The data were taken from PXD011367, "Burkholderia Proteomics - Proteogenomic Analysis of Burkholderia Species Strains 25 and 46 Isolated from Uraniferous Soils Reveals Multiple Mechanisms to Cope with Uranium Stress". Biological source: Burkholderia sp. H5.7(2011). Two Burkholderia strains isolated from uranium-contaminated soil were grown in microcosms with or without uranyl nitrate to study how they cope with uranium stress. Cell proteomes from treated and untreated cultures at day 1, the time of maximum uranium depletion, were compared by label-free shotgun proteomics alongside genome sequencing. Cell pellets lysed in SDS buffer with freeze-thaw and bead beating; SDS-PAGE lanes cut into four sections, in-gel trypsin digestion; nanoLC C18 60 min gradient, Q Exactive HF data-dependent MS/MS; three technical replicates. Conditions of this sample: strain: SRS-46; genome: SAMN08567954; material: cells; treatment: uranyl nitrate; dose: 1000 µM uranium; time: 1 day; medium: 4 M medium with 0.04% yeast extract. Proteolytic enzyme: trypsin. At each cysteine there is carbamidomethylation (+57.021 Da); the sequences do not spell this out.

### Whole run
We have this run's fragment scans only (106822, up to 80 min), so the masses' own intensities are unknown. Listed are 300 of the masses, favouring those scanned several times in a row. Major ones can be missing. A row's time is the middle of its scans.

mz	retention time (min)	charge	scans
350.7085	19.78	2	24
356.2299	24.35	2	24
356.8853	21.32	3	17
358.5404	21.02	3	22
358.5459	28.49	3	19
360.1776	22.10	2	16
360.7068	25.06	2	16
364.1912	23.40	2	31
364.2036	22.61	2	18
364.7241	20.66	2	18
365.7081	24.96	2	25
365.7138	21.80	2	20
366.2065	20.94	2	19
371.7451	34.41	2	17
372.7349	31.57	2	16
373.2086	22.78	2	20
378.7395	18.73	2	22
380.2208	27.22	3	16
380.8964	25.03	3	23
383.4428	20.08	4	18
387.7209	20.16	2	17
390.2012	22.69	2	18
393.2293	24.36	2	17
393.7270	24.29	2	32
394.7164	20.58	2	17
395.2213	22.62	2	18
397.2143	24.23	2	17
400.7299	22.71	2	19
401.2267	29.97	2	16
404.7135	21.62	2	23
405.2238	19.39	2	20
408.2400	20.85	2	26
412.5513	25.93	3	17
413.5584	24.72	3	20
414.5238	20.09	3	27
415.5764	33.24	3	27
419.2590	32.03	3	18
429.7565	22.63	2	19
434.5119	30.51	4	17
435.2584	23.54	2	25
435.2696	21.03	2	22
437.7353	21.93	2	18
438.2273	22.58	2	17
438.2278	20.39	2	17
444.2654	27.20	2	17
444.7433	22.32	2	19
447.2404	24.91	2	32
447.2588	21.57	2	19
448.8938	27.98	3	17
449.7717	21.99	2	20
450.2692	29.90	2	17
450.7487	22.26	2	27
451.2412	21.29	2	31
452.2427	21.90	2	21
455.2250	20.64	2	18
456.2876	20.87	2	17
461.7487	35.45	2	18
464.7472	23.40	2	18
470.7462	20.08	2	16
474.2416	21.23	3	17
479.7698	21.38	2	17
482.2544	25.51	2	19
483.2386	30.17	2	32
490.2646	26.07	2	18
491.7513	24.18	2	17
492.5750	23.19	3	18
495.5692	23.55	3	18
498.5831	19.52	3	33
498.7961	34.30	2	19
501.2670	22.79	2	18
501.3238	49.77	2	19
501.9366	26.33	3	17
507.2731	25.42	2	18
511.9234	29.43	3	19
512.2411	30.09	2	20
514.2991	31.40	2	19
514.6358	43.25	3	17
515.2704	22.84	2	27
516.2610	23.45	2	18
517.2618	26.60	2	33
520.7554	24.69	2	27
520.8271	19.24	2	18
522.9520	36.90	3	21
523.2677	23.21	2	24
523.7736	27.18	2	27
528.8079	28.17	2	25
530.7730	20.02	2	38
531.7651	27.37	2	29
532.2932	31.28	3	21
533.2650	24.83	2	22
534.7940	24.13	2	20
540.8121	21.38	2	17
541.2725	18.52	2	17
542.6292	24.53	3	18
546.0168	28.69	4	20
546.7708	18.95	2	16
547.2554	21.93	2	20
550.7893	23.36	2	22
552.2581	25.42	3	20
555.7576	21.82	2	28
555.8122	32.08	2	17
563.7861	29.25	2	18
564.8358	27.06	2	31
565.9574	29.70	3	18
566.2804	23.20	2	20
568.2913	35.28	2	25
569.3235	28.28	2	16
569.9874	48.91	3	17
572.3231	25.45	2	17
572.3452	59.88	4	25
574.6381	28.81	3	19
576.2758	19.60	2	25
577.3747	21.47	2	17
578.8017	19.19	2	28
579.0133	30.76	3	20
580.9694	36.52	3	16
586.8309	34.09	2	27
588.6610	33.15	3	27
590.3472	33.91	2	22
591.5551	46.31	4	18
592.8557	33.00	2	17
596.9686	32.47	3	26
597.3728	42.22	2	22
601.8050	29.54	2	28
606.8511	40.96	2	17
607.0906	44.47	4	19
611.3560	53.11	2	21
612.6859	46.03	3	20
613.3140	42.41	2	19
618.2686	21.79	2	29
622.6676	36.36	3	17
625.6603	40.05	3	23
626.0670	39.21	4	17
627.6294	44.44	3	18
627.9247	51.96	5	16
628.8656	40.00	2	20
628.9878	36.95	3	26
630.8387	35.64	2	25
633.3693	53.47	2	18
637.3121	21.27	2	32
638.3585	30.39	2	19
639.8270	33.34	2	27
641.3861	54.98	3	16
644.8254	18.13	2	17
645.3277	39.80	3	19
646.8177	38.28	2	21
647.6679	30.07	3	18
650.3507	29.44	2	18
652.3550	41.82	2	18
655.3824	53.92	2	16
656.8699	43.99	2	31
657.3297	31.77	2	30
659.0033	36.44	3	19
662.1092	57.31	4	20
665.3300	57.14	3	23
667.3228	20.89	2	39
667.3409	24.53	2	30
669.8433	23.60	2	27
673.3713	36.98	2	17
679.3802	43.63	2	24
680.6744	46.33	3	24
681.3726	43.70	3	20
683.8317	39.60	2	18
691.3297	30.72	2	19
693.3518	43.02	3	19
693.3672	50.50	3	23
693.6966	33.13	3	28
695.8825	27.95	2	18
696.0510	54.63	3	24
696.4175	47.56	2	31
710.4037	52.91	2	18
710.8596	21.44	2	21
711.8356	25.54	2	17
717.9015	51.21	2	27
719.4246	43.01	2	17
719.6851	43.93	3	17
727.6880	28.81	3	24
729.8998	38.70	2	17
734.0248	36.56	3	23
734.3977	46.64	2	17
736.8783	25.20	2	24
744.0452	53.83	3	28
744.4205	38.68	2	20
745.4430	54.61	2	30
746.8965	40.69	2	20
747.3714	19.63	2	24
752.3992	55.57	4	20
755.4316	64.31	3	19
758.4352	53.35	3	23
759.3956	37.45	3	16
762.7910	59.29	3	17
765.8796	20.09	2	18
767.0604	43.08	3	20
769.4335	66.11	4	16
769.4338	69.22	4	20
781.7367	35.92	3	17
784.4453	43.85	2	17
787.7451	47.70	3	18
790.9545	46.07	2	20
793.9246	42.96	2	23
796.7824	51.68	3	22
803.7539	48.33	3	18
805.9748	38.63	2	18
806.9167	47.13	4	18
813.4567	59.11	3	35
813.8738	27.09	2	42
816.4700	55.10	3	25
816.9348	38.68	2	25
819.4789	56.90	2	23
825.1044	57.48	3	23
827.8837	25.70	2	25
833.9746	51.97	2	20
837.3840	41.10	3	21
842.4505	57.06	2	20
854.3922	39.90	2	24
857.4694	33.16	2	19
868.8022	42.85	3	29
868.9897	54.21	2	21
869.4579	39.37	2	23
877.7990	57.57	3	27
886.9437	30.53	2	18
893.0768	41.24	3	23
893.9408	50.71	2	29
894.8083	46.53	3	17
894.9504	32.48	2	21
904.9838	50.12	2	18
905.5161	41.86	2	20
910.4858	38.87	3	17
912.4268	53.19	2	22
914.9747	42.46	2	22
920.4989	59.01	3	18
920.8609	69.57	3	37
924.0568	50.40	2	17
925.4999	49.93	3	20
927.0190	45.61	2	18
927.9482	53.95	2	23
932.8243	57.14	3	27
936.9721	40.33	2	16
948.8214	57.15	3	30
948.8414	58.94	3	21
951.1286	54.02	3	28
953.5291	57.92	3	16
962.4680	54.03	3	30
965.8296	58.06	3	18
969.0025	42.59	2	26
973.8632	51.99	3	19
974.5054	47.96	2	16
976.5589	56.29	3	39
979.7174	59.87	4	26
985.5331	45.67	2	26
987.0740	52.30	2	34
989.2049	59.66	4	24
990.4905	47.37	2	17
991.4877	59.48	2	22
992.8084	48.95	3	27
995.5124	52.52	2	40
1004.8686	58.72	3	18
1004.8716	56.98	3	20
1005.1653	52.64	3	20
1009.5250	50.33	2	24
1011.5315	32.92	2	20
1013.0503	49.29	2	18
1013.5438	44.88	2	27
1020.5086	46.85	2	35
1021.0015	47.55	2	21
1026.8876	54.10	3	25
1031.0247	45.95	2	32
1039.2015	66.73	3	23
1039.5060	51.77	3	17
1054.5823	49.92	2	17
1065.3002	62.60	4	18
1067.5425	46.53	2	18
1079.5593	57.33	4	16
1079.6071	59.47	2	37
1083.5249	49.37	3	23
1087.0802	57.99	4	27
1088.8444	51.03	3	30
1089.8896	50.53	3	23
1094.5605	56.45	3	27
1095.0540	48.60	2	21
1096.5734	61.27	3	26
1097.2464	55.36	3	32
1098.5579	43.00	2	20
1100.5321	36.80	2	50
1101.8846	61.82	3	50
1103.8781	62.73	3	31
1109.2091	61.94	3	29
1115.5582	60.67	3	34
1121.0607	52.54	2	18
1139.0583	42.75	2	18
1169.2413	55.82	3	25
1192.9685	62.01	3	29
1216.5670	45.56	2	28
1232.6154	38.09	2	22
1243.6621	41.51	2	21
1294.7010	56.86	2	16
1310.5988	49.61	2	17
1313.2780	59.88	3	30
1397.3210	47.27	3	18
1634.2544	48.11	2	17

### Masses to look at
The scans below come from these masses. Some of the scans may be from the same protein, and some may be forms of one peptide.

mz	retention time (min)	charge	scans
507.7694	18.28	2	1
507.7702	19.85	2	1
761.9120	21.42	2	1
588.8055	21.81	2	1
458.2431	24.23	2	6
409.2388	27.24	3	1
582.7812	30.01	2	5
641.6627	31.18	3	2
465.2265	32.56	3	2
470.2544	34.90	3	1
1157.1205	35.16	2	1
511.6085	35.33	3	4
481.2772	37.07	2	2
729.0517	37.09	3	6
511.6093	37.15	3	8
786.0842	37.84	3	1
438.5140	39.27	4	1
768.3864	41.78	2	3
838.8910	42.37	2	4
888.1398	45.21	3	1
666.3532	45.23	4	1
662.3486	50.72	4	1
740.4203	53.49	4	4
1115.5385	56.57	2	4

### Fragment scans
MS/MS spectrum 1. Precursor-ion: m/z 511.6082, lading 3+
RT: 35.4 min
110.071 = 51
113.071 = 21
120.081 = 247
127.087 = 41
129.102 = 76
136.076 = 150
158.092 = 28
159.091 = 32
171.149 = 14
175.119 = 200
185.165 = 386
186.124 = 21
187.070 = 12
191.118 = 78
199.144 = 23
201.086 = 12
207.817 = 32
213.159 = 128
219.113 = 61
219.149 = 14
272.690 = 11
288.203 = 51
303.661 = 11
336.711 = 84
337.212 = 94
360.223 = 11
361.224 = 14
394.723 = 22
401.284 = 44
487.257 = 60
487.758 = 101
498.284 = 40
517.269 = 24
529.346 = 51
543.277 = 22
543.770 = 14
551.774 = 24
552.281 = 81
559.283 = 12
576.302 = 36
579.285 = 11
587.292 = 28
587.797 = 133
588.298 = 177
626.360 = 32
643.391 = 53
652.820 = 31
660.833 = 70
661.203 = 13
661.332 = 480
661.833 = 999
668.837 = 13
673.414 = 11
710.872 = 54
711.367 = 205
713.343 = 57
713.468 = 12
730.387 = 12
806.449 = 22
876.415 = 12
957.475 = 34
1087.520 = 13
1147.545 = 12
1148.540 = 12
Fragment assignments:
| m/z | ion |
|---|---|
| 120.081 | F immonium |
| 158.092 | y1-NH3 |
| 175.119 | y1 |
| 185.165 | a2 |
| 213.159 | b2 |
| 288.203 | y2 |
| 336.711 | y5^2 |
| 360.223 | b3 |
| 487.257 | y8^2 |
| 551.774 | y9^2 |
| 587.292 | y10^2 |
| 660.833 | y11^2 |
Match: IVFAEGEDERVLR (prob. 99%)
Source protein: NADP-dependent malic enzyme (C5615_35180, A0A2S8I3G2, Burkholderia cepacia)

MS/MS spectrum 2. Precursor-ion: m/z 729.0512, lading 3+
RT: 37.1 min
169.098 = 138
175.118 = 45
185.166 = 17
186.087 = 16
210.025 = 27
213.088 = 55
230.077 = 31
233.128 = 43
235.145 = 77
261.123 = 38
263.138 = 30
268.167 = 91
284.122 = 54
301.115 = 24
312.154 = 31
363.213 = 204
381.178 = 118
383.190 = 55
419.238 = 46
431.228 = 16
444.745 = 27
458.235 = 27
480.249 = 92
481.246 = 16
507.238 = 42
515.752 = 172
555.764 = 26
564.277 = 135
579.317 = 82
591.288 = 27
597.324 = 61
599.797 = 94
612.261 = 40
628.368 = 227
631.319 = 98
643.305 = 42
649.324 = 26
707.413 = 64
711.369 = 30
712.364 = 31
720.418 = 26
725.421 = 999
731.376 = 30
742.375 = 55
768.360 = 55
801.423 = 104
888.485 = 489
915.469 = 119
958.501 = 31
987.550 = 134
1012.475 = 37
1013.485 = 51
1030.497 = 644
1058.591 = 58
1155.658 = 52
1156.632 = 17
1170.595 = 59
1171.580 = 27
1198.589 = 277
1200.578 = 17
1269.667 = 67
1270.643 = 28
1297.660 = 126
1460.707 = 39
Fragment assignments:
| m/z | ion |
|---|---|
| 169.098 | PA internal |
| 186.087 | AN internal |
| 213.088 | PD internal |
| 230.077 | ND internal |
| 233.128 | YP-CO internal |
| 235.145 | a2 |
| 261.123 | YP internal |
| 263.138 | b2 |
| 268.167 | PAV internal |
| 284.122 | DPA internal |
| 301.115 | AND internal |
| 312.154 | PDV internal |
| 363.213 | y7^2 |
| 381.178 | PPAD internal |
| 383.190 | PDVA internal |
| 419.238 | b3 |
| 431.228 | PAVY internal |
| 444.745 | y8^2 |
| 458.235 | b8^2 |
| 480.249 | PPADV internal |
| 507.238 | b9-NH3^2 |
| 515.752 | b9^2 |
| 555.764 | b10-NH3^2 |
| 564.277 | b10^2 |
| 579.317 | PPADVV internal |
| 591.288 | b11-NH3^2 |
| 599.797 | b11^2 |
| 612.261 | PDVAND internal |
| 628.368 | y6 |
| 631.319 | b5 |
| 649.324 | b12^2 |
| 707.413 | y7-H2O |
| 725.421 | y7 |
| 801.423 | b7 |
| 888.485 | y8 |
| 915.469 | b8 |
| 987.550 | y9 |
| 1012.475 | b9-H2O |
| 1030.497 | b9 |
| 1058.591 | y10 |
| 1170.595 | a11 |
| 1198.589 | b11 |
| 1269.667 | a12 |
| 1297.660 | b12 |
| 1460.707 | b13 |
Match: YVRPDVANDPAVYPPADVVK (prob. 99%)
Source protein: Putrescine-binding periplasmic protein (E3D37_13980, A0AAX2RPP1, Burkholderia cepacia)

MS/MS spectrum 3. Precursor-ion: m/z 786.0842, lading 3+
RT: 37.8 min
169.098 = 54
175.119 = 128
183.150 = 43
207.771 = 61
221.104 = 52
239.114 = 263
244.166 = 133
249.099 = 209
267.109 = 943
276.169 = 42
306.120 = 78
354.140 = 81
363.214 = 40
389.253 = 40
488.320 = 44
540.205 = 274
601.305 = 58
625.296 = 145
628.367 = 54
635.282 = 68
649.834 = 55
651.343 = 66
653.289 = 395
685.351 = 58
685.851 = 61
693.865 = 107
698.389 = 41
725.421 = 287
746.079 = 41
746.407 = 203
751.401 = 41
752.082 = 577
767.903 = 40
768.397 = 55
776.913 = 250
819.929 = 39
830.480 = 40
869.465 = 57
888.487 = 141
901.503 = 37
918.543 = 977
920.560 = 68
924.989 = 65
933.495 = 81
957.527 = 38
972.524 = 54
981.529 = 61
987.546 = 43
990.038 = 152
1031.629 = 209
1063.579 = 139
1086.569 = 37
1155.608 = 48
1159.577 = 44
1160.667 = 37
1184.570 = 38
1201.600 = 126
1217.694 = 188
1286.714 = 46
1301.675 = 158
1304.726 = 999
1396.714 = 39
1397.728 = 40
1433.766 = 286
Fragment assignments:
| m/z | ion |
|---|---|
| 363.214 | y7^2 |
| 601.305 | b10^2 |
| 628.367 | y6 |
| 649.834 | b11^2 |
| 685.351 | b12^2 |
| 685.851 | b12^2 isotope |
| 725.421 | y7 |
| 888.487 | y8 |
| 901.503 | b7 |
| 972.524 | b8 |
| 987.546 | y9 |
| 1086.569 | b9 |
| 1184.570 | b10-NH3 |
| 1201.600 | b10 |
Match: K[Carbamyl]YVRPDVANDPAVYPPADVVK (prob. 40%)
Source protein: Putrescine-binding periplasmic protein (E3D37_13980, A0AAX2RPP1, Burkholderia cepacia), if the peptide is right

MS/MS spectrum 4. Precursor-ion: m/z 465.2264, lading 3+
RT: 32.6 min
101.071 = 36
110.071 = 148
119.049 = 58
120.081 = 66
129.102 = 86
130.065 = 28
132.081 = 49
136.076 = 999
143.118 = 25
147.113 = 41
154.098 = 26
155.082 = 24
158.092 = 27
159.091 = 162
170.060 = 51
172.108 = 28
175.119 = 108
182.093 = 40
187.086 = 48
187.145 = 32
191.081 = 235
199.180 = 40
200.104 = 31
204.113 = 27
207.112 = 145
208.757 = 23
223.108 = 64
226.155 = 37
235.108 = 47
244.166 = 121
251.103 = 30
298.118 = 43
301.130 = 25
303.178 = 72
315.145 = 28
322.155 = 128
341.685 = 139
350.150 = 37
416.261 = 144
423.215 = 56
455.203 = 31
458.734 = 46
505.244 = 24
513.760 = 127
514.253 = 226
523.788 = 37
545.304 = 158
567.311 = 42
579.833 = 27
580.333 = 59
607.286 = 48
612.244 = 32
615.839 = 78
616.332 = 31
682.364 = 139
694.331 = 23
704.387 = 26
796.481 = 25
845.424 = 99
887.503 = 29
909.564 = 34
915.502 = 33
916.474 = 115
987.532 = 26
Fragment assignments:
| m/z | ion |
|---|---|
| 101.071 | Q immonium |
| 110.071 | H immonium |
| 136.076 | Y immonium |
| 158.092 | y1-NH3 |
| 159.091 | W immonium |
| 172.108 | QA-CO internal |
| 175.119 | y1 |
| 200.104 | QA internal |
| 207.112 | AY-CO internal |
| 235.108 | AY internal |
| 301.130 | YH internal |
| 303.178 | y3 |
| 315.145 | WQ internal |
| 322.155 | a2 |
| 341.685 | y6^2 |
| 350.150 | b2 |
| 416.261 | y4 |
| 423.215 | y7^2 |
| 458.734 | y8^2 |
| 513.760 | y9-H2O^2 |
| 514.253 | y9-NH3^2 |
| 545.304 | y5 |
| 607.286 | y10-NH3^2 |
| 682.364 | y6 |
| 845.424 | y7 |
Match: YWQAYHEIGAR (prob. 98%)
Source protein: a variant or close relative of NADP-dependent malic enzyme (C5615_35180, A0A2S8I3G2, Burkholderia cepacia)

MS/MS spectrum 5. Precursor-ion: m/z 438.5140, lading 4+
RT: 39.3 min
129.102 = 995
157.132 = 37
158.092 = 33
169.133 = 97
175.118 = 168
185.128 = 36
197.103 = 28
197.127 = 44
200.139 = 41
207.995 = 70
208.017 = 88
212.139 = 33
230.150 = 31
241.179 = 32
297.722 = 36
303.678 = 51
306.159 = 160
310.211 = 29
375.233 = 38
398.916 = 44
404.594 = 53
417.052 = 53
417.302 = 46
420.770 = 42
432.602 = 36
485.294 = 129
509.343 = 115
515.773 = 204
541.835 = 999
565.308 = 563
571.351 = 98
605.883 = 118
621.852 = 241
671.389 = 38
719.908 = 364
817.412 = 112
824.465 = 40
Fragment assignments:
| m/z | ion |
|---|---|
| 157.132 | a2 |
| 158.092 | y1-NH3 |
| 175.118 | y1 |
| 185.128 | b2 |
| 197.127 | b4-NH3^2 |
| 306.159 | y2 |
| 310.211 | PVI internal |
| 509.343 | b5 |
| 515.773 | y9^2 |
| 565.308 | y10^2 |
| 621.852 | y11^2 |
| 671.389 | y12^2 |
| 719.908 | y13^2 |
| 817.412 | y7 |
Match: IAKPVIVGRPSVVEMR (prob. 99%)
Source protein: a variant or close relative of NADP-dependent malic enzyme (C5615_35180, A0A2S8I3G2, Burkholderia cepacia)

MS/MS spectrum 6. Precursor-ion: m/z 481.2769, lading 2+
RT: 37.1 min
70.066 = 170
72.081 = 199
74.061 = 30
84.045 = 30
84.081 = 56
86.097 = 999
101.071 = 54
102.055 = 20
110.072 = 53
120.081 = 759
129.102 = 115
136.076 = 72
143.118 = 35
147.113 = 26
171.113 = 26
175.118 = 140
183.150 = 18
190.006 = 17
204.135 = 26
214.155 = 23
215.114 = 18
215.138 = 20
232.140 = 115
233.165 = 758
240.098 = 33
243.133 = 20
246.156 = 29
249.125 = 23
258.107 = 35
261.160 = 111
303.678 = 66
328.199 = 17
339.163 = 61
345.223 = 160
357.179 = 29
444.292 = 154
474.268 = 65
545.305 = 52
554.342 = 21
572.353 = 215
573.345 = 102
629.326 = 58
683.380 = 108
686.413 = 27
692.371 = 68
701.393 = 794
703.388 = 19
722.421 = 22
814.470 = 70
Fragment assignments:
| m/z | ion |
|---|---|
| 72.081 | V immonium |
| 84.045 | E-H2O immonium |
| 86.097 | L/I immonium |
| 101.071 | Q immonium |
| 102.055 | E immonium |
| 120.081 | F immonium |
| 143.118 | LG-CO internal |
| 171.113 | LG internal |
| 175.118 | y1 |
| 215.114 | y2-NH3 |
| 215.138 | IE-CO internal |
| 232.140 | y2 |
| 233.165 | a2 |
| 240.098 | EQ-H2O internal |
| 243.133 | IE internal |
| 258.107 | EQ internal |
| 261.160 | b2 |
| 328.199 | y3-NH3 |
| 339.163 | EQV-H2O internal |
| 345.223 | y3 |
| 357.179 | EQV internal |
| 444.292 | y4 |
| 572.353 | y5 |
| 683.380 | y6-H2O |
| 701.393 | y6 |
| 814.470 | y7 |
Match: FIEQVLGR (prob. 99%)
Source protein: NADP-dependent malic enzyme (C5615_35180, A0A2S8I3G2, Burkholderia cepacia)

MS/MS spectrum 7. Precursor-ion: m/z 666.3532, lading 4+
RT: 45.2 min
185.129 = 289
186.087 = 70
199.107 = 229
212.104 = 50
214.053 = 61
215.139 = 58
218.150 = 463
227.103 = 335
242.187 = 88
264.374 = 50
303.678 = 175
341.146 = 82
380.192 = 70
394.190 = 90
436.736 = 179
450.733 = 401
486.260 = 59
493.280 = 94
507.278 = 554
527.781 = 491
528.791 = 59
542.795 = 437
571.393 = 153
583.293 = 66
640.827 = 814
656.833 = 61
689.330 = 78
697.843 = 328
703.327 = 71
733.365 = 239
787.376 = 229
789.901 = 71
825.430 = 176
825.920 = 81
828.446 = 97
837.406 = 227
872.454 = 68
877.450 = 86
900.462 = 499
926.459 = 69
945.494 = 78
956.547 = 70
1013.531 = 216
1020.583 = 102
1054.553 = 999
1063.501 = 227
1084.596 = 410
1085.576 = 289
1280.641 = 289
Fragment assignments:
| m/z | ion |
|---|---|
| 185.129 | LA internal |
| 186.087 | AN internal |
| 199.107 | PE-CO internal |
| 212.104 | NP internal |
| 218.150 | y2 |
| 227.103 | PE internal |
| 341.146 | NPE internal |
| 394.190 | b7^2 |
| 450.733 | b8^2 |
| 507.278 | b9^2 |
| 527.781 | y9^2 |
| 542.795 | b10^2 |
| 583.293 | y10-H2O^2 |
| 640.827 | y11^2 |
| 689.330 | y12-NH3^2 |
| 697.843 | y12^2 |
| 733.365 | y13^2 |
| 787.376 | b7 |
| 789.901 | y14^2 |
| 825.430 | y15^2 |
| 828.446 | y7 |
| 900.462 | b8 |
| 1013.531 | b9 |
| 1020.583 | b10-CH4SO |
| 1054.553 | y9 |
| 1084.596 | b10 |
| 1280.641 | y11 |
Match: TM[Oxidation]GDRPLILALANPEPEIRPEDAK (prob. 90%)
Source protein: NADP-dependent malic enzyme (C5615_35180, A0A2S8I3G2, Burkholderia cepacia)

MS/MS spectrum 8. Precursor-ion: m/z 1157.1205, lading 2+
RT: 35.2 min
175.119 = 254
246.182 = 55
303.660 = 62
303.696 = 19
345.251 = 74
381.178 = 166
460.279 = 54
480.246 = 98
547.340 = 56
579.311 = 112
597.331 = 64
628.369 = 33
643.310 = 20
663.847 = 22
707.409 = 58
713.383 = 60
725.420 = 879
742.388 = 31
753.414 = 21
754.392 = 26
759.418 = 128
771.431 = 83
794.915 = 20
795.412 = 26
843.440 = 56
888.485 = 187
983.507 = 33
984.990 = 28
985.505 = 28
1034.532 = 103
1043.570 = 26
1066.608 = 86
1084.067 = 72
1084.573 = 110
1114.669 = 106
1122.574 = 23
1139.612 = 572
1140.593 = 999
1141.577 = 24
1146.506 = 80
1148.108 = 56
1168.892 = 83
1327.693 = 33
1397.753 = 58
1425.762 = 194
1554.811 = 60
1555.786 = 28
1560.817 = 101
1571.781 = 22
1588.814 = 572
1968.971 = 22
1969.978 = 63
Compared with scan 2, the neutral mass is about 128.09 Da heavier. Recurring here: that scan's y6, y7 and y8. Moved by the same mass, divided by the ion's charge: that scan's b3 to 547.340 (b4 here), b5 to 759.418 (b6 here), b8 to 1043.570 (b9 here), b11^2 to 663.847 (b12^2 here), b12 to 1425.762 (b13 here).
Fragment assignments:
| m/z | ion |
|---|---|
| 246.182 | y2 |
| 345.251 | y3 |
| 381.178 | PPAD internal |
| 460.279 | y4 |
| 480.246 | PPADV internal |
| 547.340 | b4 |
| 628.369 | y6 |
| 663.847 | b12^2 |
| 707.409 | y7-H2O |
| 713.383 | b13^2 |
| 725.420 | y7 |
| 742.388 | b6-NH3 |
| 759.418 | b6 |
| 794.915 | b14^2 |
| 795.412 | b14^2 isotope |
| 843.440 | b15^2 |
| 888.485 | y8 |
| 984.990 | b18^2 |
| 1034.532 | b19^2 |
| 1043.570 | b9 |
| 1084.067 | b20^2 |
| 1084.573 | b20^2 isotope |
| 1140.593 | b10-H2O |
| 1141.577 | b10-NH3 |
| 1148.108 | precursor-H2O^2 |
| 1397.753 | a13 |
| 1425.762 | b13 |
| 1554.811 | y15 |
| 1560.817 | a14 |
| 1571.781 | b14-NH3 |
| 1588.814 | b14 |
| 1968.971 | b18 |
Match: KYVRPDVANDPAVYPPADVVK (prob. 99%)
Source protein: Putrescine-binding periplasmic protein (E3D37_13980, A0AAX2RPP1, Burkholderia cepacia)

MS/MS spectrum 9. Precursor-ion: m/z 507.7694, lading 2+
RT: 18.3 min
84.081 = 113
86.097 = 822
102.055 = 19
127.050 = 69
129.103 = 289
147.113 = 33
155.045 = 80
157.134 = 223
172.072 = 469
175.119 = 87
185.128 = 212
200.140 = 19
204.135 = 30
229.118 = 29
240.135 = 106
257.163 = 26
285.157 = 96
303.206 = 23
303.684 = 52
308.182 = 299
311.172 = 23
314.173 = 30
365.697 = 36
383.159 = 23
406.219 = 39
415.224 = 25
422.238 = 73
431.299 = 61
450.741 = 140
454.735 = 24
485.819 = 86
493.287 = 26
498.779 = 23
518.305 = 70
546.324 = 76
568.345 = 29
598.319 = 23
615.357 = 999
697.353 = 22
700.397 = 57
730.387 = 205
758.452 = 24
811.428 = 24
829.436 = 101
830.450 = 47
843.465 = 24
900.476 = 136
Fragment assignments:
| m/z | ion |
|---|---|
| 84.081 | K-NH3 immonium |
| 86.097 | L/I immonium |
| 155.045 | b2-NH3 |
| 172.072 | b2 |
| 175.119 | y1 |
| 229.118 | LD internal |
| 257.163 | a3 |
| 285.157 | b3 |
| 308.182 | y5^2 |
| 365.697 | y6^2 |
| 383.159 | b4-NH3 |
| 422.238 | y7^2 |
| 518.305 | y4 |
| 615.357 | y5 |
| 730.387 | y6 |
| 843.465 | y7 |
Match: GNLDPSKQR (prob. 99%)
Source protein: NADP-dependent malic enzyme (C5615_35180, A0A2S8I3G2, Burkholderia cepacia)

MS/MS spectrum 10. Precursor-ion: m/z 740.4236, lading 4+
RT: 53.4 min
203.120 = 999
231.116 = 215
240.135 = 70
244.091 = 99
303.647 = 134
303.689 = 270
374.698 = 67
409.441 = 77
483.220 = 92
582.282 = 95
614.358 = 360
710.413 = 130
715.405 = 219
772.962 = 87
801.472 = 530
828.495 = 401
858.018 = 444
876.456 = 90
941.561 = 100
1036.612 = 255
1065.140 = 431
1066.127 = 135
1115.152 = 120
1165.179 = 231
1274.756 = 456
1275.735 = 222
Fragment assignments:
| m/z | ion |
|---|---|
| 203.120 | a2 |
| 231.116 | b2 |
| 240.135 | PAA internal |
| 244.091 | GGE internal |
| 614.358 | y6 |
| 710.413 | y21^3 |
| 715.405 | y7 |
| 772.962 | y15^2 |
| 801.472 | y16^2 |
| 828.495 | y8 |
| 858.018 | y17^2 |
| 941.561 | y9 |
| 1036.612 | y20^2 |
| 1065.140 | y21^2 |
| 1165.179 | y23^2 |
| 1274.756 | y12 |
Match: MVGGEGVTVGPFLLGAAKPVHILTPAATVR (prob. 90%)
Source protein: a variant or close relative of NADP-dependent malic enzyme (C5615_35180, A0A2S8I3G2, Burkholderia cepacia)

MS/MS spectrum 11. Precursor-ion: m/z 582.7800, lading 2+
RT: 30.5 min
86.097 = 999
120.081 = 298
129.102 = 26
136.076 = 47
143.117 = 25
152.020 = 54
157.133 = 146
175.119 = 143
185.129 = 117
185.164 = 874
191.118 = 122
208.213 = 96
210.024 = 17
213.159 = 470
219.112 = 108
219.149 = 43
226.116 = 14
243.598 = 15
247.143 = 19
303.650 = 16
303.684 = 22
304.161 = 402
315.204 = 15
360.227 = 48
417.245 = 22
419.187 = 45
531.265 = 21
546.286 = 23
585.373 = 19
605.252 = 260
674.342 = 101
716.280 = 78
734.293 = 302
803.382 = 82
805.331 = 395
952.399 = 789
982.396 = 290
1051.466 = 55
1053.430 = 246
Against scan 1, the neutral mass is about 368.26 Da lighter. Shared peaks include that scan's b2, b3 and y1.
Fragment assignments:
| m/z | ion |
|---|---|
| 86.097 | L/I immonium |
| 120.081 | F immonium |
| 175.119 | y1 |
| 185.164 | a2 |
| 191.118 | FA-CO internal |
| 213.159 | b2 |
| 219.112 | FA internal |
| 219.149 | VF-CO internal |
| 247.143 | VF internal |
| 304.161 | y2 |
| 360.227 | b3 |
| 419.187 | y3 |
| 605.252 | y5 |
| 716.280 | y6-H2O |
| 734.293 | y6 |
| 805.331 | y7 |
| 952.399 | y8 |
| 1051.466 | y9 |
Match: IVFAEGEDER (prob. 99%)
Source protein: NADP-dependent malic enzyme (C5615_35180, A0A2S8I3G2, Burkholderia cepacia)

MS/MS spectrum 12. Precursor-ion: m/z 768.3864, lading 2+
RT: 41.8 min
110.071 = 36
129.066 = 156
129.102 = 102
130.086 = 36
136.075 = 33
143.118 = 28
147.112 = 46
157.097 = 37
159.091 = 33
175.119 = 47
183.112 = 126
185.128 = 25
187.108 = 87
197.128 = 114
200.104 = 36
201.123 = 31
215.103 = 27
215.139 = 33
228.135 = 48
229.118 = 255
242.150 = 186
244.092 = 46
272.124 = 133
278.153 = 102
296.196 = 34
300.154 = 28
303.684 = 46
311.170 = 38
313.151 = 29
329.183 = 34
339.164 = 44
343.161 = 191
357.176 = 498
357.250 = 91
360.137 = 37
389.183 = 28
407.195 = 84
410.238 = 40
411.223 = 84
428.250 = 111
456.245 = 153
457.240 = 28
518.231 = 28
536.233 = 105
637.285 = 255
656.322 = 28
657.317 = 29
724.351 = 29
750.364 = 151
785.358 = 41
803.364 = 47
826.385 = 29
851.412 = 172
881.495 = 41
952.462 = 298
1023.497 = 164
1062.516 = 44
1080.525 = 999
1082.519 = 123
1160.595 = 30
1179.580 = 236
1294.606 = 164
Fragment assignments:
| m/z | ion |
|---|---|
| 129.066 | b2 |
| 129.102 | y1-H2O |
| 130.086 | y1-NH3 |
| 147.112 | y1 |
| 157.097 | VG internal |
| 185.128 | AL internal |
| 187.108 | DV-CO internal |
| 197.128 | TI-H2O internal |
| 201.123 | LD-CO internal |
| 215.103 | DV internal |
| 215.139 | TI internal |
| 228.135 | VGA internal |
| 229.118 | LD internal |
| 242.150 | b3 |
| 272.124 | DVG internal |
| 278.153 | y2 |
| 300.154 | ALD internal |
| 329.183 | a4 |
| 339.164 | b4-H2O |
| 343.161 | DVGA internal |
| 357.176 | b4 |
| 360.137 | TEE internal |
| 389.183 | y3-H2O |
| 407.195 | y3 |
| 428.250 | a5 |
| 456.245 | b5 |
| 518.231 | y4-H2O |
| 536.233 | y4 |
| 637.285 | y5 |
| 750.364 | y6 |
| 851.412 | y7 |
| 952.462 | y8 |
| 1023.497 | y9 |
| 1062.516 | y10-H2O |
| 1080.525 | y10 |
| 1179.580 | y11 |
| 1294.606 | y12 |
Match: GALDVGATTITEEMK (prob. 99%)
Source protein: NADP-dependent malic enzyme (C5615_35180, A0A2S8I3G2, Burkholderia cepacia)

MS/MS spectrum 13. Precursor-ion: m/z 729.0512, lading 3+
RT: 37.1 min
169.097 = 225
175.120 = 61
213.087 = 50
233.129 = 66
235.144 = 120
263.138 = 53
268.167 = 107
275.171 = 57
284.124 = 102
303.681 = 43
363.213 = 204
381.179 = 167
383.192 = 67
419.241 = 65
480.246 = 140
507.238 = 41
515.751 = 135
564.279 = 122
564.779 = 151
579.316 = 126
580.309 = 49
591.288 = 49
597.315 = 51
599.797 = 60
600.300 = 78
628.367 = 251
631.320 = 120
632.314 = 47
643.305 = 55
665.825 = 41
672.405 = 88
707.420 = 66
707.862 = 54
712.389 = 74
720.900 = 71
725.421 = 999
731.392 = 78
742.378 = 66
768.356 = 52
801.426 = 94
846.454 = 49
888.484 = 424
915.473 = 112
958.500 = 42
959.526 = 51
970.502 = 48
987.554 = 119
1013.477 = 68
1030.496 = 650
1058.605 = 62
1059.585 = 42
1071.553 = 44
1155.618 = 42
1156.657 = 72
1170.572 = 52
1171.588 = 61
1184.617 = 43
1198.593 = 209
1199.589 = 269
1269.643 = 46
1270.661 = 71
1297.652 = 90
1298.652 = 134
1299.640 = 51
Same precursor as scan 2 and at about the same time. The peaks in common include that scan's b11, b11^2, b12, y6, y7, y7^2, y8 and y9.
Fragment assignments:
| m/z | ion |
|---|---|
| 169.097 | PA internal |
| 213.087 | PD internal |
| 235.144 | a2 |
| 263.138 | b2 |
| 268.167 | PAV internal |
| 284.124 | DPA internal |
| 363.213 | y7^2 |
| 381.179 | PPAD internal |
| 383.192 | PDVA internal |
| 419.241 | b3 |
| 480.246 | PPADV internal |
| 507.238 | b9-NH3^2 |
| 515.751 | b9^2 |
| 564.279 | b10^2 |
| 564.779 | b10^2 isotope |
| 579.316 | PPADVV internal |
| 591.288 | b11-NH3^2 |
| 599.797 | b11^2 |
| 600.300 | b11^2 isotope |
| 628.367 | y6 |
| 631.320 | b5 |
| 725.421 | y7 |
| 801.426 | b7 |
| 888.484 | y8 |
| 915.473 | b8 |
| 987.554 | y9 |
| 1013.477 | b9-NH3 |
| 1030.496 | b9 |
| 1198.593 | b11 |
| 1199.589 | b11 isotope |
| 1270.661 | y12 |
| 1297.652 | b12 |
| 1298.652 | b12 isotope |
Match: YVRPDVANDPAVYPPADVVK (prob. 99%)
Source protein: Putrescine-binding periplasmic protein (E3D37_13980, A0AAX2RPP1, Burkholderia cepacia)

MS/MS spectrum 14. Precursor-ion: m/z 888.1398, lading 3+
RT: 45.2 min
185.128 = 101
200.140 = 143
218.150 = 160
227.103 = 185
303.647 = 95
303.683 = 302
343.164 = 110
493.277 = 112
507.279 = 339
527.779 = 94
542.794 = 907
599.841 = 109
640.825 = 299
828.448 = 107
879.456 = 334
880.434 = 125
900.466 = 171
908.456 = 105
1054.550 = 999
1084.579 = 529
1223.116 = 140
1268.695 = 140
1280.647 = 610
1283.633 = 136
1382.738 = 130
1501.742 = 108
The same neutral mass as scan 7, at another charge and at about the same time. Shared peaks include scan 7's b10, b10^2, y2, y7, y9, y9^2, y11 and y11^2.
Fragment assignments:
| m/z | ion |
|---|---|
| 185.128 | LA internal |
| 200.140 | y2-H2O |
| 218.150 | y2 |
| 227.103 | PE internal |
| 507.279 | b9^2 |
| 527.779 | y9^2 |
| 542.794 | b10^2 |
| 640.825 | y11^2 |
| 828.448 | y7 |
| 900.466 | b8 |
| 1054.550 | y9 |
| 1084.579 | b10 |
| 1223.116 | b22^2 |
| 1268.695 | b12 |
| 1280.647 | y11 |
| 1382.738 | b13 |
Match: TM[Oxidation]GDRPLILALANPEPEIRPEDAK (prob. 90%)
Source protein: NADP-dependent malic enzyme (C5615_35180, A0A2S8I3G2, Burkholderia cepacia)

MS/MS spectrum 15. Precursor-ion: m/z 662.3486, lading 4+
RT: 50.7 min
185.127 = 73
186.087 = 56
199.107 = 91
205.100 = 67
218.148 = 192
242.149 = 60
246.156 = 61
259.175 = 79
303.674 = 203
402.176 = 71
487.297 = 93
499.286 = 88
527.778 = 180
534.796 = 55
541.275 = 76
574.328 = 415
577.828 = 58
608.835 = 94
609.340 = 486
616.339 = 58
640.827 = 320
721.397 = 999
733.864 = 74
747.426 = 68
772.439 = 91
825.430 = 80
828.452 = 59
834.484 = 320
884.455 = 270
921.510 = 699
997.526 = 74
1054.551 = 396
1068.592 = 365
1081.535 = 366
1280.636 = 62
Relative to scan 7, this peptide measures about 16.02 Da lighter. Recurring here: that scan's y2, y7, y9, y9^2, y11, y11^2 and y15^2. Shifted by that mass, divided by the ion's charge: scan 7's b8 to 884.455, b10 to 1068.592, b10^2 to 534.796.
Fragment assignments:
| m/z | ion |
|---|---|
| 205.100 | a2 |
| 218.148 | y2 |
| 499.286 | b9^2 |
| 527.778 | y9^2 |
| 534.796 | b10^2 |
| 640.827 | y11^2 |
| 825.430 | y15^2 |
| 828.452 | y7 |
| 884.455 | b8 |
| 1054.551 | y9 |
| 1068.592 | b10 |
| 1280.636 | y11 |
Match: TMGDRPLILALANPEPEIRPEDAK (prob. 90%)
Source protein: NADP-dependent malic enzyme (C5615_35180, A0A2S8I3G2, Burkholderia cepacia)

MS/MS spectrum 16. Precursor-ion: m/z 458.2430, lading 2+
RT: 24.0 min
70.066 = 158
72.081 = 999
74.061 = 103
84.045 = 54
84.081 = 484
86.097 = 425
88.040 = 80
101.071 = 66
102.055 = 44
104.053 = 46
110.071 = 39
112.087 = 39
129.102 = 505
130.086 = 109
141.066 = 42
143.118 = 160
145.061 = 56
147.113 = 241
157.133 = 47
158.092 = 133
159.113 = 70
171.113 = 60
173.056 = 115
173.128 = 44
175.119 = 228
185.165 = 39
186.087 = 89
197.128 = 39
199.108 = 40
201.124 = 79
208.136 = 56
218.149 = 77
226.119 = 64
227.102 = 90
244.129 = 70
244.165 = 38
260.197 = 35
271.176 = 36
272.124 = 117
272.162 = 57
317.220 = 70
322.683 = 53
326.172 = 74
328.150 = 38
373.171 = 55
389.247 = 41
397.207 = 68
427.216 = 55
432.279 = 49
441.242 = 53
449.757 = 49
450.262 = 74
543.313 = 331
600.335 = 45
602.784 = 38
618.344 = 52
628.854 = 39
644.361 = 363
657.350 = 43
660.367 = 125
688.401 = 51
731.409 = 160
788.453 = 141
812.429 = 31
Fragment assignments:
| m/z | ion |
|---|---|
| 70.066 | P immonium |
| 72.081 | V immonium |
| 74.061 | T immonium |
| 84.045 | E-H2O immonium |
| 84.081 | K-NH3 immonium |
| 88.040 | a1 |
| 102.055 | E immonium |
| 129.102 | y1-H2O |
| 130.086 | y1-NH3 |
| 143.118 | VA-CO internal |
| 145.061 | a2 |
| 147.113 | y1 |
| 171.113 | VA internal |
| 173.056 | b2 |
| 199.108 | TP internal |
| 201.124 | y2-NH3 |
| 218.149 | y2 |
| 227.102 | PE internal |
| 244.129 | a3 |
| 272.124 | b3 |
| 272.162 | y5^2 |
| 317.220 | y3 |
| 322.683 | y6^2 |
| 326.172 | PEV internal |
| 328.150 | TPE internal |
| 373.171 | b4 |
| 397.207 | PEVA internal |
| 427.216 | VTPE internal |
| 543.313 | y5 |
| 644.361 | y6 |
Match: DGVTPEVAK (prob. 99%)
Source protein: NADP-dependent malic enzyme (C5615_35180, A0A2S8I3G2, Burkholderia cepacia)

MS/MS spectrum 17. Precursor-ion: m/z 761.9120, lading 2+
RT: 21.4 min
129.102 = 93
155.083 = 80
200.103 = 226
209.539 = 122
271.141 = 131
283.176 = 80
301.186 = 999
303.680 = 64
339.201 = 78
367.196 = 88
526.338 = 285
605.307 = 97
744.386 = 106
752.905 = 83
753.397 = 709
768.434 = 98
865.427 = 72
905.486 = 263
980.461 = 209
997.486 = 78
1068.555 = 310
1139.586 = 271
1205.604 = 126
Fragment assignments:
| m/z | ion |
|---|---|
| 129.102 | y1-H2O |
| 155.083 | PG internal |
| 200.103 | b2 |
| 271.141 | b3 |
| 283.176 | y3-H2O |
| 301.186 | y3 |
| 367.196 | b4-NH3 |
| 526.338 | y5 |
| 752.905 | precursor-H2O^2 |
| 753.397 | precursor-NH3^2 |
| 768.434 | y7 |
| 865.427 | b8-H2O |
| 905.486 | y8 |
| 980.461 | b9-NH3 |
| 997.486 | b9 |
| 1068.555 | y9 |
| 1139.586 | y10 |
| 1205.604 | b11-NH3 |
Match: QAALAYHQNPKPGK (prob. 99%)
Source protein: a variant or close relative of NADP-dependent malic enzyme (C5615_35180, A0A2S8I3G2, Burkholderia cepacia)

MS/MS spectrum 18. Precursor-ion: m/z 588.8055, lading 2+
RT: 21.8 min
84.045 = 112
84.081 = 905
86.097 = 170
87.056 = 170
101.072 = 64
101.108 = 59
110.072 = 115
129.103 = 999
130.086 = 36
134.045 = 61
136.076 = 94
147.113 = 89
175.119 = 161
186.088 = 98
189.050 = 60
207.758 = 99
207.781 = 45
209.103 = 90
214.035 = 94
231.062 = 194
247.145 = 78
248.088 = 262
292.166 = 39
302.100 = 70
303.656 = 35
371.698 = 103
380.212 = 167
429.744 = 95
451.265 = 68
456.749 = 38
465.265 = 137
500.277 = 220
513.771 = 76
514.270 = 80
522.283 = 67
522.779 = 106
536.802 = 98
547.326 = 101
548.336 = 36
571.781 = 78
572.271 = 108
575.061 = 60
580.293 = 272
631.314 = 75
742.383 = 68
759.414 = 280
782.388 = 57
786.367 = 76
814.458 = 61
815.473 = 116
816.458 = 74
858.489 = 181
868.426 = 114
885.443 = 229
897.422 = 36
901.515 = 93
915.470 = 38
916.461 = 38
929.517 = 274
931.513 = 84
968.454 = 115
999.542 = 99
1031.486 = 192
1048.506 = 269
Fragment assignments:
| m/z | ion |
|---|---|
| 84.081 | K-NH3 immonium |
| 87.056 | N immonium |
| 101.108 | a1 |
| 134.045 | y1 |
| 136.076 | Y immonium |
| 186.088 | AN internal |
| 231.062 | y2-NH3 |
| 248.088 | y2 |
| 292.166 | b2 |
| 302.100 | y3-NH3 |
| 371.698 | b6-NH3^2 |
| 380.212 | b6^2 |
| 429.744 | b7^2 |
| 456.749 | b8-NH3^2 |
| 465.265 | b8^2 |
| 513.771 | b9-NH3^2 |
| 514.270 | b9-NH3^2 isotope |
| 522.283 | b9^2 |
| 547.326 | b4 |
| 580.293 | precursor-NH3^2 |
| 742.383 | b6-NH3 |
| 759.414 | b6 |
| 786.367 | y7 |
| 858.489 | b7 |
| 868.426 | y8-NH3 |
| 885.443 | y8 |
| 929.517 | b8 |
| 1031.486 | y9-NH3 |
| 1048.506 | y9 |
Match: KYVRPDVAND (prob. 99%)
Source protein: Putrescine-binding periplasmic protein (E3D37_13980, A0AAX2RPP1, Burkholderia cepacia)

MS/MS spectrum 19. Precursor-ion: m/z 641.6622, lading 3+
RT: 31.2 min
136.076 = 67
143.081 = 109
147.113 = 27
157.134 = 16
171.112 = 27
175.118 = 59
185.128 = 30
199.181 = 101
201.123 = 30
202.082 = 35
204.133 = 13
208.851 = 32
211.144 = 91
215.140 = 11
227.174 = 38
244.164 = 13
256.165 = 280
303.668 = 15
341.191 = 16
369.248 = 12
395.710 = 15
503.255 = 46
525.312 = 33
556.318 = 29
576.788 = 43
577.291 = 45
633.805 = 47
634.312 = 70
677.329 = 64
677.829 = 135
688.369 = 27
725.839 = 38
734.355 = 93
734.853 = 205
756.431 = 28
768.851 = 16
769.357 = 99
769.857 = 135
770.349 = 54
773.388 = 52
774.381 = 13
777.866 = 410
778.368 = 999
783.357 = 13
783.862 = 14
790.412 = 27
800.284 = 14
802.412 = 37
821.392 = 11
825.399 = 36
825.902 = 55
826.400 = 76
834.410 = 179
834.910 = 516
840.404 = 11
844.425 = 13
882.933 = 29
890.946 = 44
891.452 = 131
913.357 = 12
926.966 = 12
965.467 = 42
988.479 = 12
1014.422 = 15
Fragment assignments:
| m/z | ion |
|---|---|
| 143.081 | b2 |
| 175.118 | y1 |
| 256.165 | b3 |
| 303.668 | y5^2 |
| 369.248 | b4 |
| 395.710 | y7^2 |
| 503.255 | y10^2 |
| 576.788 | y11^2 |
| 577.291 | y11^2 isotope |
| 633.805 | y12^2 |
| 634.312 | y12^2 isotope |
| 677.329 | y13^2 |
| 725.839 | y14-NH3^2 |
| 734.355 | y14^2 |
| 768.851 | y15-H2O^2 |
| 769.357 | y15-NH3^2 |
| 769.857 | y15-NH3^2 isotope |
| 773.388 | y7-NH3 |
| 777.866 | y15^2 |
| 790.412 | y7 |
| 825.399 | y16-H2O^2 |
| 825.902 | y16-H2O^2 isotope |
| 826.400 | y16-H2O^2 2nd isotope |
| 834.410 | y16^2 |
| 844.425 | y8-NH3 |
| 890.946 | y17^2 |
| 988.479 | y10-NH3 |
Match: AALLSNSNFGSAPSSSSR[Methyl]R (prob. 85%)
Source protein: NADP-dependent malic enzyme (C5615_35180, A0A2S8I3G2, Burkholderia cepacia)

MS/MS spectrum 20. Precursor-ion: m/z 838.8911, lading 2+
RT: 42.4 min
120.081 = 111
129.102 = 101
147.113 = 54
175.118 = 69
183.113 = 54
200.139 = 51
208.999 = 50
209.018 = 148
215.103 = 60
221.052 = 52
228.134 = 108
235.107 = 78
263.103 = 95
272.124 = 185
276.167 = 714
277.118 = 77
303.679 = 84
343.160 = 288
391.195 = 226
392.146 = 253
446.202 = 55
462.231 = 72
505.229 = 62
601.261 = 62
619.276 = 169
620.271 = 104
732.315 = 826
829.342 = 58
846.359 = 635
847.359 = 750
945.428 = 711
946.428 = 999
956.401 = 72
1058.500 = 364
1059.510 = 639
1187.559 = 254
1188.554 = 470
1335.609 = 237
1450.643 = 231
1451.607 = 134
Fragment assignments:
| m/z | ion |
|---|---|
| 120.081 | F immonium |
| 175.118 | y1 |
| 200.139 | a3 |
| 215.103 | VD internal |
| 228.134 | b3 |
| 235.107 | DF-CO internal |
| 263.103 | DF internal |
| 272.124 | GVD internal |
| 276.167 | y2 |
| 277.118 | FE internal |
| 343.160 | b4 |
| 391.195 | y3 |
| 392.146 | DFE internal |
| 505.229 | DFEI internal |
| 601.261 | b6-H2O |
| 619.276 | b6 |
| 732.315 | y6 |
| 829.342 | y7-NH3 |
| 846.359 | y7 |
| 945.428 | y8 |
| 1058.500 | y9 |
| 1187.559 | y10 |
Match: AGVDFEIVNPEDDTR (prob. 99%)
Source protein: NADP-dependent malic enzyme (C5615_35180, A0A2S8I3G2, Burkholderia cepacia)

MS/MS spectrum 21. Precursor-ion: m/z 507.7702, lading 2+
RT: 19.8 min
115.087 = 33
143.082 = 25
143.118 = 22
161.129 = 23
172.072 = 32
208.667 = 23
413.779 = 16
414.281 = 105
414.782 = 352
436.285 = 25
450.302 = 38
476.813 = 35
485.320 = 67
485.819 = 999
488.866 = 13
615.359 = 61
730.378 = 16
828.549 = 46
The same precursor as scan 9, but 2 min later. Recurring here: scan 9's b2, y5 and y6.
Fragment assignments:
| m/z | ion |
|---|---|
| 172.072 | b2 |
| 615.359 | y5 |
| 730.378 | y6 |
Match: GNLDPSKQR (prob. 90%)
Source protein: NADP-dependent malic enzyme (C5615_35180, A0A2S8I3G2, Burkholderia cepacia)

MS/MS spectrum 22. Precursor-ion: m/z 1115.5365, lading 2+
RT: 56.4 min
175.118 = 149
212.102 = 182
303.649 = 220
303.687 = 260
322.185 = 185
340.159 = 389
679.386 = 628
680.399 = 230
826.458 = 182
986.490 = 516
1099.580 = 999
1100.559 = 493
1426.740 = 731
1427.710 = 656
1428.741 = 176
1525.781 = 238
Fragment assignments:
| m/z | ion |
|---|---|
| 175.118 | y1 |
| 212.102 | PN internal |
| 322.185 | y2 |
| 340.159 | PNQ internal |
| 679.386 | y5 |
| 826.458 | y6 |
| 986.490 | y7 |
| 1099.580 | y8 |
| 1426.740 | y11 |
| 1525.781 | y12 |
Match: SDYPNQVNNVLCFPFIFR (prob. 90%)
Source protein: NADP-dependent malic enzyme (C5615_35180, A0A2S8I3G2, Burkholderia cepacia)

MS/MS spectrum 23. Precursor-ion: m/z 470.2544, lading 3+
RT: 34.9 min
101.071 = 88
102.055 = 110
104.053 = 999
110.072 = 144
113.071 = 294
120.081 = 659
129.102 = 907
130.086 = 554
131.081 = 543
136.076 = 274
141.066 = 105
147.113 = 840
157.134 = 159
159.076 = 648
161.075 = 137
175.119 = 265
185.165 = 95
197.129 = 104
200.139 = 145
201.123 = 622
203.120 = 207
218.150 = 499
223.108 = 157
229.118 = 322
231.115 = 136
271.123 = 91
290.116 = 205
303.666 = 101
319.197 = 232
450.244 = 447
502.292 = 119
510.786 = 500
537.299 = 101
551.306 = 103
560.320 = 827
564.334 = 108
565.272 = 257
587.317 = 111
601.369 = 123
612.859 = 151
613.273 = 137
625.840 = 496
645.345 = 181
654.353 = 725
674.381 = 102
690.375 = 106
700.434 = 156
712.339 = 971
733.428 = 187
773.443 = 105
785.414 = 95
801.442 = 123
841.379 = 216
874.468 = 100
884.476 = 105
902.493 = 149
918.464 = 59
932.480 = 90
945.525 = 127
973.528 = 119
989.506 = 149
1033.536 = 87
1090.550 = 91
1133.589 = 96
Fragment assignments:
| m/z | ion |
|---|---|
| 104.053 | M immonium |
| 120.081 | F immonium |
| 129.102 | y1-H2O |
| 130.086 | y1-NH3 |
| 131.081 | a2 |
| 141.066 | b2-H2O |
| 147.113 | y1 |
| 159.076 | b2 |
| 197.129 | PV internal |
| 200.139 | y2-H2O |
| 201.123 | y2-NH3 |
| 203.120 | MV-CO internal |
| 218.150 | y2 |
| 231.115 | MV internal |
| 290.116 | b3 |
| 319.197 | y3 |
| 510.786 | y9^2 |
| 537.299 | y5 |
| 560.320 | y10^2 |
| 587.317 | PVFATA internal |
| 625.840 | y11^2 |
| 645.345 | y12-H2O^2 |
| 654.353 | y12^2 |
| 733.428 | y7 |
| 1090.550 | b10 |
Match: TGMVMRPVFATAK (prob. 99%)
Source protein: NADP-dependent malic enzyme (C5615_35180, A0A2S8I3G2, Burkholderia cepacia)

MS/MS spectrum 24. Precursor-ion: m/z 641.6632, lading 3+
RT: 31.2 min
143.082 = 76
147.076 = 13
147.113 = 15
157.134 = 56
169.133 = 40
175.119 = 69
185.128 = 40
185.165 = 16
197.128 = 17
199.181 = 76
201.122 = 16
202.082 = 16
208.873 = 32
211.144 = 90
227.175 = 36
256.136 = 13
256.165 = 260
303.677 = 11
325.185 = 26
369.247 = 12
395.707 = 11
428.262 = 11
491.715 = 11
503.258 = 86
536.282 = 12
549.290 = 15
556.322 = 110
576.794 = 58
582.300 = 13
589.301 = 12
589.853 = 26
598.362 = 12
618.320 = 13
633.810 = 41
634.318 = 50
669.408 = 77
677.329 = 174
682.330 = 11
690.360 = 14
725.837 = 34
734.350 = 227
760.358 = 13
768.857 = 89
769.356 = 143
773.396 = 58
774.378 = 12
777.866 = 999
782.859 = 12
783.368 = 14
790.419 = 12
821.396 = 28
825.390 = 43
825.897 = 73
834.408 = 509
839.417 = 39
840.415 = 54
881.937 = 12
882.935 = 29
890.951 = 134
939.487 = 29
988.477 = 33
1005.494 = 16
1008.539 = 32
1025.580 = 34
Same precursor as scan 19 and at about the same time. Shared peaks include scan 19's y10^2, y11^2, y12^2, y13^2, y14^2, y15^2, y16^2 and y17^2.
Fragment assignments:
| m/z | ion |
|---|---|
| 143.082 | b2 |
| 157.134 | AL-CO internal |
| 175.119 | y1 |
| 185.128 | AL internal |
| 199.181 | LL-CO internal |
| 201.122 | LS internal |
| 202.082 | SN internal |
| 227.175 | LL internal |
| 256.165 | b3 |
| 369.247 | b4 |
| 395.707 | y7^2 |
| 503.258 | y10^2 |
| 576.794 | y11^2 |
| 589.301 | y5-NH3 |
| 633.810 | y12^2 |
| 677.329 | y13^2 |
| 725.837 | y14-NH3^2 |
| 734.350 | y14^2 |
| 768.857 | y15-H2O^2 |
| 769.356 | y15-NH3^2 |
| 773.396 | y7-NH3 |
| 777.866 | y15^2 |
| 790.419 | y7 |
| 825.897 | y16-NH3^2 |
| 834.408 | y16^2 |
| 881.937 | y17-H2O^2 |
| 890.951 | y17^2 |
| 988.477 | y10-NH3 |
Match: AALLSNSNFGSAPSSSSR[Methyl]R (prob. 80%)
Source protein: NADP-dependent malic enzyme (C5615_35180, A0A2S8I3G2, Burkholderia cepacia), if the peptide is right

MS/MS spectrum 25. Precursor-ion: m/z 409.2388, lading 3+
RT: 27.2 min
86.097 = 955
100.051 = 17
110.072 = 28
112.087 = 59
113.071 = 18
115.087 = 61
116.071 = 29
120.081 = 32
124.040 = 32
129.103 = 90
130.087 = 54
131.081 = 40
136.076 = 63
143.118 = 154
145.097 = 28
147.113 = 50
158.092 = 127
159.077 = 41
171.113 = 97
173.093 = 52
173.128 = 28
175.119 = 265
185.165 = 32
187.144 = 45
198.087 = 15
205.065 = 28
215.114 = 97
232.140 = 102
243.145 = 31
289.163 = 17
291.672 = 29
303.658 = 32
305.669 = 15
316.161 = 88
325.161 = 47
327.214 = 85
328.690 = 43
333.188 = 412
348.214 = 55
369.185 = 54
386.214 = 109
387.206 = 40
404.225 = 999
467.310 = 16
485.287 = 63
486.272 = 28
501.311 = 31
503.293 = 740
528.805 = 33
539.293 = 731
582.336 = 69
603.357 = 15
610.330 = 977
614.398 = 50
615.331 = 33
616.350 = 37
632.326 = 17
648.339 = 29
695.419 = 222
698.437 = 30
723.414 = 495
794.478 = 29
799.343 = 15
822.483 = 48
Fragment assignments:
| m/z | ion |
|---|---|
| 86.097 | L/I immonium |
| 112.087 | R-NH3 immonium |
| 131.081 | TG-CO internal |
| 143.118 | a2 |
| 145.097 | AT-CO internal |
| 158.092 | y1-NH3 |
| 159.077 | TG internal |
| 171.113 | b2 |
| 173.093 | AT internal |
| 175.119 | y1 |
| 215.114 | y2-NH3 |
| 232.140 | y2 |
| 243.145 | y5-H2O^2 |
| 305.669 | b6^2 |
| 316.161 | y3-NH3 |
| 327.214 | b3 |
| 333.188 | y3 |
| 369.185 | RPD internal |
| 386.214 | y4-H2O |
| 404.225 | y4 |
| 485.287 | y5-H2O |
| 503.293 | y5 |
| 539.293 | b5 |
| 582.336 | a6 |
| 610.330 | b6 |
| 695.419 | a7 |
| 723.414 | b7 |
| 822.483 | b8 |
Match: AVRPDAIVATGR (prob. 99%)
Source protein: NADP-dependent malic enzyme (C5615_35180, A0A2S8I3G2, Burkholderia cepacia)

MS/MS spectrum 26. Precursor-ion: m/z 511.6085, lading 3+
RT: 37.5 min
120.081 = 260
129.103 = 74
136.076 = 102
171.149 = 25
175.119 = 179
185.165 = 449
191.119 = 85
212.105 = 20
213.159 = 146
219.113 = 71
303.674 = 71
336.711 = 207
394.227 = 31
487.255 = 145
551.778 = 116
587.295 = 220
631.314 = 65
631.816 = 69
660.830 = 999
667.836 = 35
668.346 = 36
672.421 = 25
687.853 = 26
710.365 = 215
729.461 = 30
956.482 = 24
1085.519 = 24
The same precursor as scan 1, but 2 min later. Recurring here: that scan's b2, y1, y5^2, y8^2, y9^2, y10^2 and y11^2.
Fragment assignments:
| m/z | ion |
|---|---|
| 120.081 | F immonium |
| 175.119 | y1 |
| 185.165 | a2 |
| 191.119 | FA-CO internal |
| 213.159 | b2 |
| 219.113 | FA internal |
| 336.711 | y5^2 |
| 394.227 | y6^2 |
| 487.255 | y8^2 |
| 551.778 | y9^2 |
| 587.295 | y10^2 |
| 660.830 | y11^2 |
| 672.421 | y5 |
| 710.365 | y12^2 |
| 956.482 | y8-NH3 |
| 1085.519 | y9-NH3 |
Match: IVFAEGEDERVLR (prob. 99%)
Source protein: NADP-dependent malic enzyme (C5615_35180, A0A2S8I3G2, Burkholderia cepacia)

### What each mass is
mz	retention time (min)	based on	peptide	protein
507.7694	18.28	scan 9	GNLDPSKQR	NADP-dependent malic enzyme (A0A2S8I3G2)
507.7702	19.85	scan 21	GNLDPSKQR	NADP-dependent malic enzyme (A0A2S8I3G2)
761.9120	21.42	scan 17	QAALAYHQNPKPGK	a variant or close relative of NADP-dependent malic enzyme (A0A2S8I3G2)
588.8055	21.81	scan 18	KYVRPDVAND	Putrescine-binding periplasmic protein (A0AAX2RPP1)
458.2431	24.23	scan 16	DGVTPEVAK	NADP-dependent malic enzyme (A0A2S8I3G2)
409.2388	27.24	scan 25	AVRPDAIVATGR	NADP-dependent malic enzyme (A0A2S8I3G2)
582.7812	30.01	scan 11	IVFAEGEDER	NADP-dependent malic enzyme (A0A2S8I3G2)
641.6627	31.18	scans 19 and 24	AALLSNSNFGSAPSSSSR[Methyl]R	NADP-dependent malic enzyme (A0A2S8I3G2)
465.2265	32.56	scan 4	YWQAYHEIGAR	a variant or close relative of NADP-dependent malic enzyme (A0A2S8I3G2)
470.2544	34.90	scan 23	TGMVMRPVFATAK	NADP-dependent malic enzyme (A0A2S8I3G2)
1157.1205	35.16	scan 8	KYVRPDVANDPAVYPPADVVK	Putrescine-binding periplasmic protein (A0AAX2RPP1)
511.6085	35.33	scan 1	IVFAEGEDERVLR	NADP-dependent malic enzyme (A0A2S8I3G2)
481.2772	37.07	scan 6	FIEQVLGR	NADP-dependent malic enzyme (A0A2S8I3G2)
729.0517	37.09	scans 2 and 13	YVRPDVANDPAVYPPADVVK	Putrescine-binding periplasmic protein (A0AAX2RPP1)
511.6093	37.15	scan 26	IVFAEGEDERVLR	NADP-dependent malic enzyme (A0A2S8I3G2)
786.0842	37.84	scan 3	K[Carbamyl]YVRPDVANDPAVYPPADVVK (only a guess)	Putrescine-binding periplasmic protein (A0AAX2RPP1), if the peptide is right
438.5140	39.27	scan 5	IAKPVIVGRPSVVEMR	a variant or close relative of NADP-dependent malic enzyme (A0A2S8I3G2)
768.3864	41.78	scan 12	GALDVGATTITEEMK	NADP-dependent malic enzyme (A0A2S8I3G2)
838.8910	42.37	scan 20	AGVDFEIVNPEDDTR	NADP-dependent malic enzyme (A0A2S8I3G2)
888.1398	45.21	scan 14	TM[Oxidation]GDRPLILALANPEPEIRPEDAK	NADP-dependent malic enzyme (A0A2S8I3G2)
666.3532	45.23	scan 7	TM[Oxidation]GDRPLILALANPEPEIRPEDAK	NADP-dependent malic enzyme (A0A2S8I3G2)
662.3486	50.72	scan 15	TMGDRPLILALANPEPEIRPEDAK	NADP-dependent malic enzyme (A0A2S8I3G2)
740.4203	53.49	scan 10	MVGGEGVTVGPFLLGAAKPVHILTPAATVR	a variant or close relative of NADP-dependent malic enzyme (A0A2S8I3G2)
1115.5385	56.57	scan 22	SDYPNQVNNVLCFPFIFR	NADP-dependent malic enzyme (A0A2S8I3G2)

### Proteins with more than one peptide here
- Scans 1, 4, 5, 6, 7, 9, 10, 11, 12, 14, 15, 16, 17, 19, 20, 21, 22, 23, 25 and 26: 16 peptides of NADP-dependent malic enzyme (C5615_35180, A0A2S8I3G2, Burkholderia cepacia) or of its close relatives. Scan 24 may belong here too.
- Scans 2, 8, 13 and 18: 3 peptides of Putrescine-binding periplasmic protein (E3D37_13980, A0AAX2RPP1, Burkholderia cepacia). These scans cover residues 317-337 of its 364 residues. Scan 3 may belong here too.